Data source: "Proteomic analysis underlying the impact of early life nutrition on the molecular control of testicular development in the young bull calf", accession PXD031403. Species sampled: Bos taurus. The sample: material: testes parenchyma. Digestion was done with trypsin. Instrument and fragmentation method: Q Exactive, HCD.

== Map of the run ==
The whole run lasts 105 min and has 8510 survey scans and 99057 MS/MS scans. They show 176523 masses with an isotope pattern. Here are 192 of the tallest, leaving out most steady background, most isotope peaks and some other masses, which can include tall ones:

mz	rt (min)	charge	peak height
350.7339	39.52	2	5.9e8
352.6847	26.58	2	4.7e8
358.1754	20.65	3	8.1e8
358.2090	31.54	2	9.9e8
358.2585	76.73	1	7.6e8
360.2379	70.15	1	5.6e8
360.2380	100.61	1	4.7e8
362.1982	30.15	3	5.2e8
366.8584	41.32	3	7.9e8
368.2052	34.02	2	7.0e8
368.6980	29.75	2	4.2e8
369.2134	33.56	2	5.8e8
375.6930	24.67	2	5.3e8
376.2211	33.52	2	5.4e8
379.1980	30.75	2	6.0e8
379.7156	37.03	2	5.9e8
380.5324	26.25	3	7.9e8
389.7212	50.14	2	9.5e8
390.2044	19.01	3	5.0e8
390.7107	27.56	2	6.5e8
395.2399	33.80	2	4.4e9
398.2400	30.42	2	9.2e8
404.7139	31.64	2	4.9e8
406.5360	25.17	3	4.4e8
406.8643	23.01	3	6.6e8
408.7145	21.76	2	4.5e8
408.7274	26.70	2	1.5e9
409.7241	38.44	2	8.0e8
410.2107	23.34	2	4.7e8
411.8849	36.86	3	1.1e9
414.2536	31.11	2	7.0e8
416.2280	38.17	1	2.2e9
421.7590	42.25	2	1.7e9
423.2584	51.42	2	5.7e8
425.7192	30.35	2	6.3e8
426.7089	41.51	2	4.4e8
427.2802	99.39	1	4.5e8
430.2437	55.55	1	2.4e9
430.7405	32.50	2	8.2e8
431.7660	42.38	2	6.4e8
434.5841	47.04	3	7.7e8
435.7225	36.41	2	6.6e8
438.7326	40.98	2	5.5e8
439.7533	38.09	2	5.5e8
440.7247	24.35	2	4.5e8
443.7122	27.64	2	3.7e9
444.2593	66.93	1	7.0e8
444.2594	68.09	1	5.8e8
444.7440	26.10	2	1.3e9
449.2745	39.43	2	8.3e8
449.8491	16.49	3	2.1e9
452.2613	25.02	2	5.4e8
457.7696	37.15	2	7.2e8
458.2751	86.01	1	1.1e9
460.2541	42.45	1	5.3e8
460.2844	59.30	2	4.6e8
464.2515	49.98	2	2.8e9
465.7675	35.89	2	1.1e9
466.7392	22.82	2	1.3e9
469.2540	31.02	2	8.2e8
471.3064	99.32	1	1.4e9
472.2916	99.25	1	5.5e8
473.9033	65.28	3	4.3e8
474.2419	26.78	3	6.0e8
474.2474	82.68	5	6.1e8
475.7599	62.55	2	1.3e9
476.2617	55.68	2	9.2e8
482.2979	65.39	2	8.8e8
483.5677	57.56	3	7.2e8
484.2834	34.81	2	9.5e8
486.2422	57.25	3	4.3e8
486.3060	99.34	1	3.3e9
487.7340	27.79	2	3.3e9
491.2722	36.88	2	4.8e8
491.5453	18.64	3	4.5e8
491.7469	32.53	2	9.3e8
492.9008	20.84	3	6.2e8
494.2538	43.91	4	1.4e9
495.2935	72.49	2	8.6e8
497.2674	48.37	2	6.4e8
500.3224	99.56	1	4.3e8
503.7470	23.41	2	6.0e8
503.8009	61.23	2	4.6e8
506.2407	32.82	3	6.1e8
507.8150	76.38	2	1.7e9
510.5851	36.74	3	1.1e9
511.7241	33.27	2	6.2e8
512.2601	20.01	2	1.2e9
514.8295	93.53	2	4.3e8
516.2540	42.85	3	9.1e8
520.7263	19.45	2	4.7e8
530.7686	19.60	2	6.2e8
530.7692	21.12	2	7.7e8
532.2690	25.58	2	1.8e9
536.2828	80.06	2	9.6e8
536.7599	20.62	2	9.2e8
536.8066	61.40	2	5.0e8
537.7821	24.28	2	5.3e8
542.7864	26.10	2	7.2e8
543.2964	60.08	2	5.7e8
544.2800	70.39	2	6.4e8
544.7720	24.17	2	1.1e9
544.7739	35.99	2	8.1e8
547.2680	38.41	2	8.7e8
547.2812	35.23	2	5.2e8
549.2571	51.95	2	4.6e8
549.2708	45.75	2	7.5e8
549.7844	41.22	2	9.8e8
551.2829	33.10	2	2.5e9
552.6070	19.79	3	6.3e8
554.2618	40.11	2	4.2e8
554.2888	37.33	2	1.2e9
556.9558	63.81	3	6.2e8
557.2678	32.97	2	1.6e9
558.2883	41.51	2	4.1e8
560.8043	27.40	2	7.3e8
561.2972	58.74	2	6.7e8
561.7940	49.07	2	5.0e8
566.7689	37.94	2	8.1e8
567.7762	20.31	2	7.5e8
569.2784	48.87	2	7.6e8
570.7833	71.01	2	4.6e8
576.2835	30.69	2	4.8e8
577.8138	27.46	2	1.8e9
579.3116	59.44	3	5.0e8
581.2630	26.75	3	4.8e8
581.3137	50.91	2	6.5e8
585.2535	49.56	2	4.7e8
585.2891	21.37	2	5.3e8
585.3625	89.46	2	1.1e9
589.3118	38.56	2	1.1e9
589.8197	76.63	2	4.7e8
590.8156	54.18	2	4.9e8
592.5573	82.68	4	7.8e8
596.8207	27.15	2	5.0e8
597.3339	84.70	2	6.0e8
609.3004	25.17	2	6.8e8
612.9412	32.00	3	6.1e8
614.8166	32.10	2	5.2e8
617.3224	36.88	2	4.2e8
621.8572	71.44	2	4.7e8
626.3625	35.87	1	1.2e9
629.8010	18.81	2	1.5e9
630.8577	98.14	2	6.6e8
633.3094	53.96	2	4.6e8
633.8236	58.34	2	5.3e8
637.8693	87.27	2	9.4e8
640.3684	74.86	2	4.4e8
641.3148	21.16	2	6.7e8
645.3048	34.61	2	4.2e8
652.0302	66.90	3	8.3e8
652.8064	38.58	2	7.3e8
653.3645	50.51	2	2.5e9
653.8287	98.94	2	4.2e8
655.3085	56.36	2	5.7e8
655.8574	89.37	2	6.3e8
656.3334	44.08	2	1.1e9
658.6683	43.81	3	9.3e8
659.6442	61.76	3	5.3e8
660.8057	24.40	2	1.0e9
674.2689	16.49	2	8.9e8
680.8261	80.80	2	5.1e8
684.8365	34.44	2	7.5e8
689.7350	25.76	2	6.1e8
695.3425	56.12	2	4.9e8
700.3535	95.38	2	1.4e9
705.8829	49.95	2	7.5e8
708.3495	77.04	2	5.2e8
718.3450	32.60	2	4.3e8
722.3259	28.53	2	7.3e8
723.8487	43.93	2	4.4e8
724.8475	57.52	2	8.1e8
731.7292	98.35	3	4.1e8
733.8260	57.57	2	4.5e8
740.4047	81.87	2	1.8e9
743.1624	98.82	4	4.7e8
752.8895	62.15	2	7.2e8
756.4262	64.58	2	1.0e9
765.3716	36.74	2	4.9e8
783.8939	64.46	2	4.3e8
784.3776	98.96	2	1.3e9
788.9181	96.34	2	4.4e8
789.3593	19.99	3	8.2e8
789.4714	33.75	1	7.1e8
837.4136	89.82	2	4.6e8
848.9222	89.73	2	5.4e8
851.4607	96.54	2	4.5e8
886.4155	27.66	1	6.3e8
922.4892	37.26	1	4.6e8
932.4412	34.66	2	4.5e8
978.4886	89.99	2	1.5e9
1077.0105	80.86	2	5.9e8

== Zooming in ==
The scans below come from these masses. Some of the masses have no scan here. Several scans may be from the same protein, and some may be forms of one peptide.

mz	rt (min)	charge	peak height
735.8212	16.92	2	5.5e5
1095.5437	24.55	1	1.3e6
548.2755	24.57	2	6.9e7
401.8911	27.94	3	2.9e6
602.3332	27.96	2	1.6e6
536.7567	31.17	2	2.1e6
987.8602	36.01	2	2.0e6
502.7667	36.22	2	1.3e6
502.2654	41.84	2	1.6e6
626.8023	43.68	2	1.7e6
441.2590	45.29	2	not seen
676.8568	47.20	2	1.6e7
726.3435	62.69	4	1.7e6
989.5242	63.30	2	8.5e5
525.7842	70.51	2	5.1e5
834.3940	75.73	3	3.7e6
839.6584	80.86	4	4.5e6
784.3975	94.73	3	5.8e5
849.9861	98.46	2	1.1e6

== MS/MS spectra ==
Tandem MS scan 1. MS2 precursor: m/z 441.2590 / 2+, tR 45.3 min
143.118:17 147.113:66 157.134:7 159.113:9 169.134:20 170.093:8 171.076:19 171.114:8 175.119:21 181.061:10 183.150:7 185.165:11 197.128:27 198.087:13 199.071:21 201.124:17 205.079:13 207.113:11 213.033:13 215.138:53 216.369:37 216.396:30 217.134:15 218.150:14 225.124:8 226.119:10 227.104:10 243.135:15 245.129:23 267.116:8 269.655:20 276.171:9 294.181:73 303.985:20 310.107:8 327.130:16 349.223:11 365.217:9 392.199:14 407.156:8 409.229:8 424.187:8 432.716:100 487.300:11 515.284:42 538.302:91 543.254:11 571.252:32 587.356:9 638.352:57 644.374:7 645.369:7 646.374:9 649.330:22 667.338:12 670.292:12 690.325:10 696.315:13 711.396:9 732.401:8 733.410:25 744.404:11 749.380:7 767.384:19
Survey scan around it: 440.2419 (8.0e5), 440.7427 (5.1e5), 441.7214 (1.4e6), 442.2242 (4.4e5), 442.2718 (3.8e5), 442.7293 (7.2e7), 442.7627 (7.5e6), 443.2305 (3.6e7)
Top hit: no peptide assigned

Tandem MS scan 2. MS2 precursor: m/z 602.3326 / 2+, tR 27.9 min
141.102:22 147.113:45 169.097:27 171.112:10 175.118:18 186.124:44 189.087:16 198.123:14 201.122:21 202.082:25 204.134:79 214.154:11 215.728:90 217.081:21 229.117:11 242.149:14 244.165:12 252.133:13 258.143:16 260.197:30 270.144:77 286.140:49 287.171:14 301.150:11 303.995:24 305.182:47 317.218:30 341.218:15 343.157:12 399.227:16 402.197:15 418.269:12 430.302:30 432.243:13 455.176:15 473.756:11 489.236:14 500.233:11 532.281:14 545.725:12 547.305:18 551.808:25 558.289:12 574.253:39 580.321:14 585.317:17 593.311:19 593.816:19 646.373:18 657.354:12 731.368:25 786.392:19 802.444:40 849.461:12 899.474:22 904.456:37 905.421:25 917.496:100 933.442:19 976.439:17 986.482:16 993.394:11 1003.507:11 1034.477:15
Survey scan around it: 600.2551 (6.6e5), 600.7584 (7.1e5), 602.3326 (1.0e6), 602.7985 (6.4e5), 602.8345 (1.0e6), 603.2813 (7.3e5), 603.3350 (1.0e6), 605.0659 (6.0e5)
Top hit: GKLSGDEVLGTK, 85%
From: Myelin transcription factor 1 (MYT1, E1BN10)
Marked peaks: 147.113 y1; 169.097 b2-NH3; 186.124 b2; 287.171 y3-H2O; 305.182 y3; 418.269 y4; 558.289 b6; 593.816 precursor-NH3 2+; 646.373 y6; 786.392 b8; 899.474 b9

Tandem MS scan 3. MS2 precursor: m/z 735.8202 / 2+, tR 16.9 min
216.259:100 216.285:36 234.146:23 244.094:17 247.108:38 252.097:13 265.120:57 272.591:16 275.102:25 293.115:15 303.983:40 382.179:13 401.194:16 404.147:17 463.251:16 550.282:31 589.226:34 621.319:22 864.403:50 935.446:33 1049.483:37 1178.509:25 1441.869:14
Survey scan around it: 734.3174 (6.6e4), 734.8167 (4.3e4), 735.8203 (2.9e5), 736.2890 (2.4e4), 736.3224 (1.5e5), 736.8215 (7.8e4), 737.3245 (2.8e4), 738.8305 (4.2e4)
Top hit: EYENAENASTQSK, 99%
From: G kinase-anchoring protein 1 (GKAP1, Q32LE2)
Marked peaks: 234.146 y2; 244.094 int(EN); 265.120 a2; 275.102 b2-H2O; 293.115 b2; 404.147 b3-H2O; 463.251 y4; 550.282 y5; 589.226 b5-H2O; 621.319 y6; 864.403 y8; 935.446 y9; 1049.483 y10

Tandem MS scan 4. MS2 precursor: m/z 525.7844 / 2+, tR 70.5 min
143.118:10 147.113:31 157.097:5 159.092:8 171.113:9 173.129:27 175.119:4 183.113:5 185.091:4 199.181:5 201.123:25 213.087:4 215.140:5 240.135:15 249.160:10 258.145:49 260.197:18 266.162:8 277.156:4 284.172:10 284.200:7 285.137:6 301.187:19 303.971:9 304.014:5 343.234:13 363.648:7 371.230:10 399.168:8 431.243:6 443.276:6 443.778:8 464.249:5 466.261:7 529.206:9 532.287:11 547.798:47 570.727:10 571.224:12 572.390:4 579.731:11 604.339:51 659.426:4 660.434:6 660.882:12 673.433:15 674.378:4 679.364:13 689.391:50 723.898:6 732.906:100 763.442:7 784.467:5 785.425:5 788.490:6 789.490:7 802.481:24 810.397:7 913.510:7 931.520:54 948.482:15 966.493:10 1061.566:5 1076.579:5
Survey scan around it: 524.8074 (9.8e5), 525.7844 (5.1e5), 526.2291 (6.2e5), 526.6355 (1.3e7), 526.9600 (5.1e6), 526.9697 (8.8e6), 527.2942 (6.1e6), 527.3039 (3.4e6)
Top hit: WTVSLYPGK, 90%
From: Protein O-linked-mannose beta-1,4-N-acetylglucosaminyltransferase 2 (POMGNT2, Q5NDF2)
Marked peaks: 147.113 y1; 159.092 imm(W); 301.187 y3; 464.249 y4; 763.442 y7
Likely also present: ISGLIYEETRGVLK, 3+, precursor 526.64. Ions: 201.123 b2; 258.145 b3; 260.197 y2; 371.230 b4; 572.390 y5; 673.433 y6; 802.481 y7; 931.520 y8

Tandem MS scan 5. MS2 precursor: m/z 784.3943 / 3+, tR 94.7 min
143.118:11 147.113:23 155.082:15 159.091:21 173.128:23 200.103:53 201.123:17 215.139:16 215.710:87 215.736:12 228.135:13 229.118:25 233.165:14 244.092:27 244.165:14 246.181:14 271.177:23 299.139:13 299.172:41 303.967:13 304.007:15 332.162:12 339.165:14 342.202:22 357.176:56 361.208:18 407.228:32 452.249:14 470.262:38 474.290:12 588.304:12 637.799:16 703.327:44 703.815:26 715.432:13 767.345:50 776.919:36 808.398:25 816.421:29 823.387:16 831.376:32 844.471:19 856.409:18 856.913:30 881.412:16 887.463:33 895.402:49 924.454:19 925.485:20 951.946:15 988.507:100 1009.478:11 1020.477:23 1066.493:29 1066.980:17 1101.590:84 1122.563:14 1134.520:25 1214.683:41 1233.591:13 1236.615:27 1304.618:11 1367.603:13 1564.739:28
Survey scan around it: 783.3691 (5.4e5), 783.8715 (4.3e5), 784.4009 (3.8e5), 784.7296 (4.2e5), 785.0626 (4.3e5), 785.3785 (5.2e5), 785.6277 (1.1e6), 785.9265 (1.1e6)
Top hit: GAAVVELFPYAVNPDHYTPYK, 99%
From: Protein O-linked-mannose beta-1,4-N-acetylglucosaminyltransferase 2 (POMGNT2, Q5NDF2)
Marked peaks: 147.113 y1; 200.103 b3; 271.177 a4; 299.172 b4; 407.228 y3; 808.398 y6; 856.409 y14 2+; 856.913 y14 2+ iso1; 1020.477 y8; 1134.520 y9; 1233.591 y10; 1304.618 y11; 1564.739 y13
Likely also present: EREM(ox)AEIRDQMQQQLNDYEQLLDVK, 4+, precursor 785.38. Ions: 246.181 y2; 361.208 y3; 474.290 y4; 715.432 y6; 844.471 y7; 1122.563 y9; 1236.615 y10

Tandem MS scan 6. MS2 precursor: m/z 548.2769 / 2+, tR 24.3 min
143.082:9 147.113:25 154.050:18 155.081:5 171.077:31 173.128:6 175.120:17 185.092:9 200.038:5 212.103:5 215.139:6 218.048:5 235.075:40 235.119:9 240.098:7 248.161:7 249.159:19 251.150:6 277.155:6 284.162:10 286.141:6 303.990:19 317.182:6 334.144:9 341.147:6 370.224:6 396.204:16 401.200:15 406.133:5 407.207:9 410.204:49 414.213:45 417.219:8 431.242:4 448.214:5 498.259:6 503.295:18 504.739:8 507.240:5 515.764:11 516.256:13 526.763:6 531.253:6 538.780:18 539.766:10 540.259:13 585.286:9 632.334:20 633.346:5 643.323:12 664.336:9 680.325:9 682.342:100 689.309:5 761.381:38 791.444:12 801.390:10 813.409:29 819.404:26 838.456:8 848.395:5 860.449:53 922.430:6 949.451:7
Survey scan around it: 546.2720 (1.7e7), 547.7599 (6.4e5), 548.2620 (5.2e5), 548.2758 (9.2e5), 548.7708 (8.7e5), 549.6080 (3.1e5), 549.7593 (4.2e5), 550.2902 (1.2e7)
Top hit: YLHPSSYTK, 99%
From: Cullin-2 (CUL2, Q08DE9)
Marked peaks: 147.113 y1; 248.161 y2; 249.159 a2; 277.155 b2; 396.204 b3-H2O; 401.200 y7-H2O 2+; 410.204 y7 2+; 414.213 b3; 498.259 y4; 539.766 precursor-NH3 2+; 585.286 y5; 664.336 y6-H2O; 682.342 y6; 801.390 y7-H2O; 819.404 y7; 848.395 b7; 949.451 b8

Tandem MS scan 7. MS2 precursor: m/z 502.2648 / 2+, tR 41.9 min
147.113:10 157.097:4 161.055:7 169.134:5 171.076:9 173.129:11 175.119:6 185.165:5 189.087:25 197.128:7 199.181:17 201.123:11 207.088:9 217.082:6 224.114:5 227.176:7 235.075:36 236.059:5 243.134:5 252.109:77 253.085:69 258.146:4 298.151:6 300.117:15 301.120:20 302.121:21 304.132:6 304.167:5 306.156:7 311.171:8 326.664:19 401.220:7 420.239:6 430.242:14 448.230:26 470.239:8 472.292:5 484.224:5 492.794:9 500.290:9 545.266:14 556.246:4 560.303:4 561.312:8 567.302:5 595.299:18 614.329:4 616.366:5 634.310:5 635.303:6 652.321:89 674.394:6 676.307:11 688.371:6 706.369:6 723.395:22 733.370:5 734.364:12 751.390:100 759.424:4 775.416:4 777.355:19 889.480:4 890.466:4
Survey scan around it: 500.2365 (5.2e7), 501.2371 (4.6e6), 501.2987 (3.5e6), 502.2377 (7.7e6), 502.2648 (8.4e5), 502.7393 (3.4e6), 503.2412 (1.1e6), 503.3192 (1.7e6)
Top hit: LLTMPSGER, 85%
From: Cytoplasmic dynein 2 heavy chain 1 (DYNC2H1, A0AAA9TWT4)
Marked peaks: 175.119 y1; 199.181 a2; 227.176 b2; 545.266 y5; 676.307 y6; 777.355 y7
Likely also present: HNPVFGVM(ox)S, 2+, precursor 502.24. Ions: 252.109 b2; 253.085 y2; 448.230 b4; 556.246 y5; 595.299 b5; 652.321 b6; 751.390 b7

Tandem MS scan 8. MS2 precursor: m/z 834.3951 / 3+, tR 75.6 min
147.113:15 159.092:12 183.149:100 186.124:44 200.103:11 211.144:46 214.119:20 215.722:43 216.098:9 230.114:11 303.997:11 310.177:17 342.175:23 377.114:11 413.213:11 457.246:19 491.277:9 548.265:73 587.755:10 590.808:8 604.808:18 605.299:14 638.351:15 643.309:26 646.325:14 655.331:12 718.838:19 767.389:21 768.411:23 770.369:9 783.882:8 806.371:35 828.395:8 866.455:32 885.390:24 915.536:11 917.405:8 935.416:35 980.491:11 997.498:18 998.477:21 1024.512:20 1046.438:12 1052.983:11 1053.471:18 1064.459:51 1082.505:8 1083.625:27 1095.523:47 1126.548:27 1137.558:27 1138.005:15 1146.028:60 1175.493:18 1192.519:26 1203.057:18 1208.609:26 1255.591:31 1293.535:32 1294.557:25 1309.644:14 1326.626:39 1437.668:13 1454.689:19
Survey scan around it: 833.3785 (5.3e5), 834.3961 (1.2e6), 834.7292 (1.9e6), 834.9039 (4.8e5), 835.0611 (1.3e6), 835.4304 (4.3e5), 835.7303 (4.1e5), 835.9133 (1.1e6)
Top hit: PIWTRNPDDITQEEYGEFYK, 99%
From: Heat shock protein HSP 90-beta (HSP90AB1, Q76LV1)
Marked peaks: 147.113 y1; 159.092 imm(W); 183.149 a2; 211.144 b2; 230.114 int(TQ); 310.177 y2; 457.246 y3; 548.265 b9 2+; 587.755 y9-H2O 2+; 604.808 b10 2+; 643.309 y5; 646.325 b11-H2O 2+; 655.331 b11 2+; 768.411 b6; 783.882 b13 2+; 806.371 y6; 828.395 precursor-H2O 3+; 917.405 y7-H2O; 935.416 y7; 980.491 b8; 1052.983 y17 2+; 1064.459 y8; 1095.523 b9; 1146.028 y18 2+; 1175.493 y9-NH3; 1192.519 y9; 1208.609 b10; 1309.644 b11

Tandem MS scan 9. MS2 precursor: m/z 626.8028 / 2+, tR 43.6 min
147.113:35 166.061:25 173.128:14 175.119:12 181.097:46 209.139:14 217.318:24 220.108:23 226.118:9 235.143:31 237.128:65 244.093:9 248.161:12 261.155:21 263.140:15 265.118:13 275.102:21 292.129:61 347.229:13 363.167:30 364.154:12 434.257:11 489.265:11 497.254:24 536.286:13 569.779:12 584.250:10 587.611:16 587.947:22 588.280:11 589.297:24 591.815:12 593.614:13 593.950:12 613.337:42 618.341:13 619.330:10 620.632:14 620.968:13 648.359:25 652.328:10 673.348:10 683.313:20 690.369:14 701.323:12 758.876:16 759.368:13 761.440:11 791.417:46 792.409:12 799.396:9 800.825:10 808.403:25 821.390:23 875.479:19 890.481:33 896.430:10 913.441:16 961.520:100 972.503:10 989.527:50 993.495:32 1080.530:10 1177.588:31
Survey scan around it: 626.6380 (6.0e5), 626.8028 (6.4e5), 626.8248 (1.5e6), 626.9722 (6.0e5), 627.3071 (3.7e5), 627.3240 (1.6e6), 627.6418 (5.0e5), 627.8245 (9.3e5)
Top hit: NPQNFYLDNK, 90%
From: Amyloid beta A4 precursor protein-binding family B member 1-interacting protein (APBB1IP, Q3MHM0)
Marked peaks: 147.113 y1; 261.155 y2; 489.265 y4; 569.779 y9 2+; 584.250 b5-NH3; 652.328 y5; 799.396 y6; 913.441 y7
Likely also present: VHTDFTPSPYDRDSLK, 3+, precursor 626.64. Ions: 347.229 y3; 701.323 b6; 993.495 y8; 1080.530 y9; 1177.588 y10

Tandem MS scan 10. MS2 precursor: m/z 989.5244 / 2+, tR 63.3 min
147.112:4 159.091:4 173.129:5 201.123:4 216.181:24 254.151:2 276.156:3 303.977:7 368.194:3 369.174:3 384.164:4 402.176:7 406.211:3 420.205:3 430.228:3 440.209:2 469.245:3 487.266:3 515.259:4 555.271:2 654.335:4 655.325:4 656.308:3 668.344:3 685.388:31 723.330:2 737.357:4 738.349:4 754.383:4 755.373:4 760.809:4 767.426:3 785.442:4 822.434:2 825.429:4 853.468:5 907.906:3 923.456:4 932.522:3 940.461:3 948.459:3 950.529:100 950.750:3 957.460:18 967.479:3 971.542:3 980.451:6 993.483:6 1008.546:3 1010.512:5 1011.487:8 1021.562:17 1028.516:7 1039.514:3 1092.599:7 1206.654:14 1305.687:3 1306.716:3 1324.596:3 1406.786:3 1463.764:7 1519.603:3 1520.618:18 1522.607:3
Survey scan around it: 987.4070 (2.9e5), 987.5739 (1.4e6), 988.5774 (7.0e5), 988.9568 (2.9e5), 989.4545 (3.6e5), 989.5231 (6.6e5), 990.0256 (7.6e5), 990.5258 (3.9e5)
Top hit: WTNLGTVNAAPPAPPSTGVK, 99%
From: Amyloid beta A4 precursor protein-binding family B member 1-interacting protein (APBB1IP, Q3MHM0)
Marked peaks: 147.112 y1; 159.091 imm(W); 173.129 int(TV-CO); 201.123 int(TV); 384.164 b3-H2O; 402.176 b3; 487.266 a4; 515.259 b4; 655.325 b6-H2O; 656.308 b6-NH3; 685.388 y7; 754.383 b7-H2O; 755.373 b7-NH3; 853.468 y9; 932.522 y10-H2O; 940.461 b9-NH3; 950.529 y10; 957.460 b9; 1010.512 b10-H2O; 1011.487 b10-NH3; 1021.562 y11; 1028.516 b10; 1092.599 y12; 1206.654 y13; 1463.764 y16

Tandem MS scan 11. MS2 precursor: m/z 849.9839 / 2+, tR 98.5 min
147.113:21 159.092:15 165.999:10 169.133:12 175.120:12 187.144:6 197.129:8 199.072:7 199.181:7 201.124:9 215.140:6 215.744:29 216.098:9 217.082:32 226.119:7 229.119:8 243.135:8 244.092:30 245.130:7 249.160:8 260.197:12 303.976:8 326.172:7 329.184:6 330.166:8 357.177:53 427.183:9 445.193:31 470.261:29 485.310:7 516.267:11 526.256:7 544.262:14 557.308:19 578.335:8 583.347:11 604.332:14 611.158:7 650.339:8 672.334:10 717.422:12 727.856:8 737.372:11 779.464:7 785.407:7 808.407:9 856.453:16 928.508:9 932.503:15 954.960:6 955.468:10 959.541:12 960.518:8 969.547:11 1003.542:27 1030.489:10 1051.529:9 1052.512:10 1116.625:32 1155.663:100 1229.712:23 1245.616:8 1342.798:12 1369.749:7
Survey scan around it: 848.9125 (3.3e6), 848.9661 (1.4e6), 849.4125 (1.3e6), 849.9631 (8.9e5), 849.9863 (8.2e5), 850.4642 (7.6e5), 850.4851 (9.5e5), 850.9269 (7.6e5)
Top hit: NEIIILANTINTELK, 99%
From: Twinfilin-1 (TWF1, Q56JV6)
Marked peaks: 147.113 y1; 216.098 a2; 244.092 b2; 260.197 y2; 329.184 a3; 357.177 b3; 470.261 b4; 583.347 b5; 604.332 y5; 717.422 y6; 932.503 y8; 1003.542 y9; 1116.625 y10; 1229.712 y11; 1342.798 y12
Likely also present: LC(cam)YVALDFEQEMATAASSSSLEK, 3+, precursor 850.73. Ions: 650.339 y6; 737.372 y7; 808.407 y8; 1051.529 y11

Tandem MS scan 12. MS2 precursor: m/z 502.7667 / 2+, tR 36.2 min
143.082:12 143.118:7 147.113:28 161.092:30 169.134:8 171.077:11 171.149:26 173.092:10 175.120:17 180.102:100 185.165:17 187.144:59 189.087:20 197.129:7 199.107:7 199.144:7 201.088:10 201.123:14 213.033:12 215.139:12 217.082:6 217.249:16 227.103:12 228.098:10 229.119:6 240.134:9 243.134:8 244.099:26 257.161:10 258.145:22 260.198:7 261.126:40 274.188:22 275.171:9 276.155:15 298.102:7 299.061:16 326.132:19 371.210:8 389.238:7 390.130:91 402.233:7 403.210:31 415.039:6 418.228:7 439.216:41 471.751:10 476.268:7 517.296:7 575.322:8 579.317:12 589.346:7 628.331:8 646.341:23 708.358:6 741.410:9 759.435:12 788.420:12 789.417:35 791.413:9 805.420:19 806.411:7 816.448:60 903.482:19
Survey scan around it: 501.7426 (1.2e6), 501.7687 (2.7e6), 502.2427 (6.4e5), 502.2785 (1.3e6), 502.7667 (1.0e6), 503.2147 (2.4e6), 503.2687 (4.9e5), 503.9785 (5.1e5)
Top hit: TSGLEQLEK, 99%
From: Sulfotransferase 1B1 (SULT1B1, Q3T0Y3)
Marked peaks: 147.113 y1; 161.092 a2; 171.077 b2-H2O; 189.087 b2; 228.098 b3-H2O; 258.145 y2-H2O; 276.155 y2; 371.210 y6-H2O 2+; 389.238 y3; 517.296 y4; 628.331 y5-H2O; 646.341 y5; 741.410 y6-H2O; 759.435 y6; 816.448 y7; 903.482 y8

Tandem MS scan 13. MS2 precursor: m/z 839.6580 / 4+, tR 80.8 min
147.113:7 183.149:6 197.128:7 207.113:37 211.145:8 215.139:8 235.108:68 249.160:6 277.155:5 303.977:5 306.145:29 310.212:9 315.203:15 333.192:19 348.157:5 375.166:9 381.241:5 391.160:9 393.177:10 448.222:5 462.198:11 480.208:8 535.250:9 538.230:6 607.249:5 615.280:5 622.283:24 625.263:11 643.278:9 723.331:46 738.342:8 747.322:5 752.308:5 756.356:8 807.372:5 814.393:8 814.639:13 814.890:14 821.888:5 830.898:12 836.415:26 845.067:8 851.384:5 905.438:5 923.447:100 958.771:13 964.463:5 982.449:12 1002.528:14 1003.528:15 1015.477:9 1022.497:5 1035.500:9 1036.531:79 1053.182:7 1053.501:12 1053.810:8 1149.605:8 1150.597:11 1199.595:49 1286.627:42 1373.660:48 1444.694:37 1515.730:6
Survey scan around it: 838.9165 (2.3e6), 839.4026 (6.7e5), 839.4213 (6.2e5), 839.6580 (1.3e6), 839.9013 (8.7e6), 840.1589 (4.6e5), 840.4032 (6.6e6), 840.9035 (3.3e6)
Top hit: unassigned
Some peaks fit a peptide that may have been co-isolated: YAASSYLSLTSSDWK, 2+, precursor 839.90. Ions: 147.113 y1; 235.108 b2; 306.145 b3; 333.192 y2; 393.177 b4; 448.222 y3; 480.208 b5; 535.250 y4; 622.283 y5; 723.331 y6; 756.356 b7; 836.415 y7; 923.447 y8; 1036.531 y9; 1199.595 y10; 1286.627 y11; 1373.660 y12; 1444.694 y13; 1515.730 y14

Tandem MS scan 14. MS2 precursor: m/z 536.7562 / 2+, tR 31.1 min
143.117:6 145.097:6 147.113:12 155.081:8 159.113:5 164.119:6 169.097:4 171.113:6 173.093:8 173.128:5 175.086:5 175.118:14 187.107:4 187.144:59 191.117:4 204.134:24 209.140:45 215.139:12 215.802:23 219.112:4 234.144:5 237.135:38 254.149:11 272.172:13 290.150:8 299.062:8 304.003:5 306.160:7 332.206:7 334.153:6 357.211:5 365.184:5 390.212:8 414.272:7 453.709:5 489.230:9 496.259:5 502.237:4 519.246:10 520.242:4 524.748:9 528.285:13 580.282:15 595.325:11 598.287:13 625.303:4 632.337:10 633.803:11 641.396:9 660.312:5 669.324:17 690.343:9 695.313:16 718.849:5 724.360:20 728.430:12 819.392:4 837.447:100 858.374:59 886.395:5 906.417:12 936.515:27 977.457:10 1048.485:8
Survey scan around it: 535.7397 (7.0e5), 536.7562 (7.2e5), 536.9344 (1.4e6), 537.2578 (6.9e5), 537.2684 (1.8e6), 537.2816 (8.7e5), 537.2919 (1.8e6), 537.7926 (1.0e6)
Top hit: TLYDNYQR, 99%
From: Amyloid beta A4 precursor protein-binding family B member 1-interacting protein (APBB1IP, Q3MHM0)
Marked peaks: 175.118 y1; 187.144 a2; 215.139 b2; 580.282 y4; 695.313 y5; 858.374 y6
Likely also present: ATVAAFAASEGHSHPR, 3+, precursor 536.93. Ions: 173.093 b2; 272.172 y2; 496.259 y4; 632.337 b7; 690.343 y6; 906.417 y8; 977.457 y9; 1048.485 y10

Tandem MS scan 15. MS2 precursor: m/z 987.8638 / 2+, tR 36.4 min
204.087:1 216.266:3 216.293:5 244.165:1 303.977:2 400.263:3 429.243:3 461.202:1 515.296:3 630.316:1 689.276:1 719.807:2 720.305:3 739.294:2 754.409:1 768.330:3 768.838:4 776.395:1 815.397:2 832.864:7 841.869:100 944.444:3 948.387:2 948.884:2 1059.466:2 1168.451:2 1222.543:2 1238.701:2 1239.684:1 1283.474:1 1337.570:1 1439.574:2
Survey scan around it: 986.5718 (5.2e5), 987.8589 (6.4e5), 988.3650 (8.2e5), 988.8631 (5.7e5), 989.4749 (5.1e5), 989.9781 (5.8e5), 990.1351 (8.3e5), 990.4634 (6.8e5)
Top hit: unassigned

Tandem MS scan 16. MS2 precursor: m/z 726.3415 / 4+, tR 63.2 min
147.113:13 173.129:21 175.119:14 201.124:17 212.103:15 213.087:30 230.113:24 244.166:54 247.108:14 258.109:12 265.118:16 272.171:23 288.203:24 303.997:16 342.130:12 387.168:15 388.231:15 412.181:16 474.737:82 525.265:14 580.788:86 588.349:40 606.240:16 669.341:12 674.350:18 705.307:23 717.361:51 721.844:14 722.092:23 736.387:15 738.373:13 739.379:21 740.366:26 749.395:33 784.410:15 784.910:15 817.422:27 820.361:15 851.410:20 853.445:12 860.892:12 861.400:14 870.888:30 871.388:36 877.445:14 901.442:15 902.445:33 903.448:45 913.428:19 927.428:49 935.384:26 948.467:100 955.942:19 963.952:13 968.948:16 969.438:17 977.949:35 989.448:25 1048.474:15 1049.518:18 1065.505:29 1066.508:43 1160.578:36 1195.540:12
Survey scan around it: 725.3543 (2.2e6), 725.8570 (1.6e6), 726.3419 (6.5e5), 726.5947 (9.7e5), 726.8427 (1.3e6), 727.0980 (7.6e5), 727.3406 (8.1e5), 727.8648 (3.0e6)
Top hit: AQPISSQFSLEDLYNC(cam)TPQPHAAGDR, 60%
From: Uncharacterized protein C2orf81 homolog (A8NIX5), if the peptide is right
Marked peaks: 175.119 y1; 474.737 y9 2+; 525.265 y10 2+; 721.844 precursor-H2O 4+; 722.092 precursor-NH3 4+; 851.410 y8; 948.467 y9; 1049.518 y10
Likely also present: EQFLDGDGWTER, 2+, precursor 726.82. Ions: 258.109 b2; 820.361 y7; 935.384 y8; 1048.474 y9; 1195.540 y10

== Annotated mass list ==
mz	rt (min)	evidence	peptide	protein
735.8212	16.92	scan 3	EYENAENASTQSK	GKAP1
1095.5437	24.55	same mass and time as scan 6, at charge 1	YLHPSSYTK	CUL2
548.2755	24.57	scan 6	YLHPSSYTK	CUL2
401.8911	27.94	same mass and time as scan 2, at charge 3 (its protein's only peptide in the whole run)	GKLSGDEVLGTK	MYT1 (rests on one peptide)
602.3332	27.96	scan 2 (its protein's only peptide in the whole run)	GKLSGDEVLGTK	MYT1 (rests on one peptide)
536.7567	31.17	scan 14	TLYDNYQR	APBB1IP
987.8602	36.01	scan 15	not assigned	-
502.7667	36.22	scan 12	TSGLEQLEK	SULT1B1
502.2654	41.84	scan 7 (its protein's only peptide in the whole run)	LLTMPSGER	DYNC2H1 (rests on one peptide)
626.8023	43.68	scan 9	NPQNFYLDNK	APBB1IP
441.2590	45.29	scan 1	not assigned	-
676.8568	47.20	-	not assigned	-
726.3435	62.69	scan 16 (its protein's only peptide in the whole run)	AQPISSQFSLEDLYNC(cam)TPQPHAAGDR (uncertain)	Uncharacterized protein C2orf81 homolog (A8NIX5), if the peptide is right (rests on one peptide)
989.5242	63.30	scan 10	WTNLGTVNAAPPAPPSTGVK	APBB1IP
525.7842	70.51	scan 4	WTVSLYPGK	POMGNT2
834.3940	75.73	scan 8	PIWTRNPDDITQEEYGEFYK	HSP90AB1
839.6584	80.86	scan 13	not assigned	-
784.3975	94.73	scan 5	GAAVVELFPYAVNPDHYTPYK	POMGNT2
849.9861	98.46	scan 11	NEIIILANTINTELK	TWF1

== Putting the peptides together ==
- Scans 4 and 5: 2 peptides of Protein O-linked-mannose beta-1,4-N-acetylglucosaminyltransferase 2 (POMGNT2, Q5NDF2). These scans cover residues 358-378 and 476-484 of its 580 residues.
- Scans 9, 10 and 14: 3 peptides of Amyloid beta A4 precursor protein-binding family B member 1-interacting protein (APBB1IP, Q3MHM0). These scans cover residues 267-276, 420-427 and 438-457 of its 658 residues.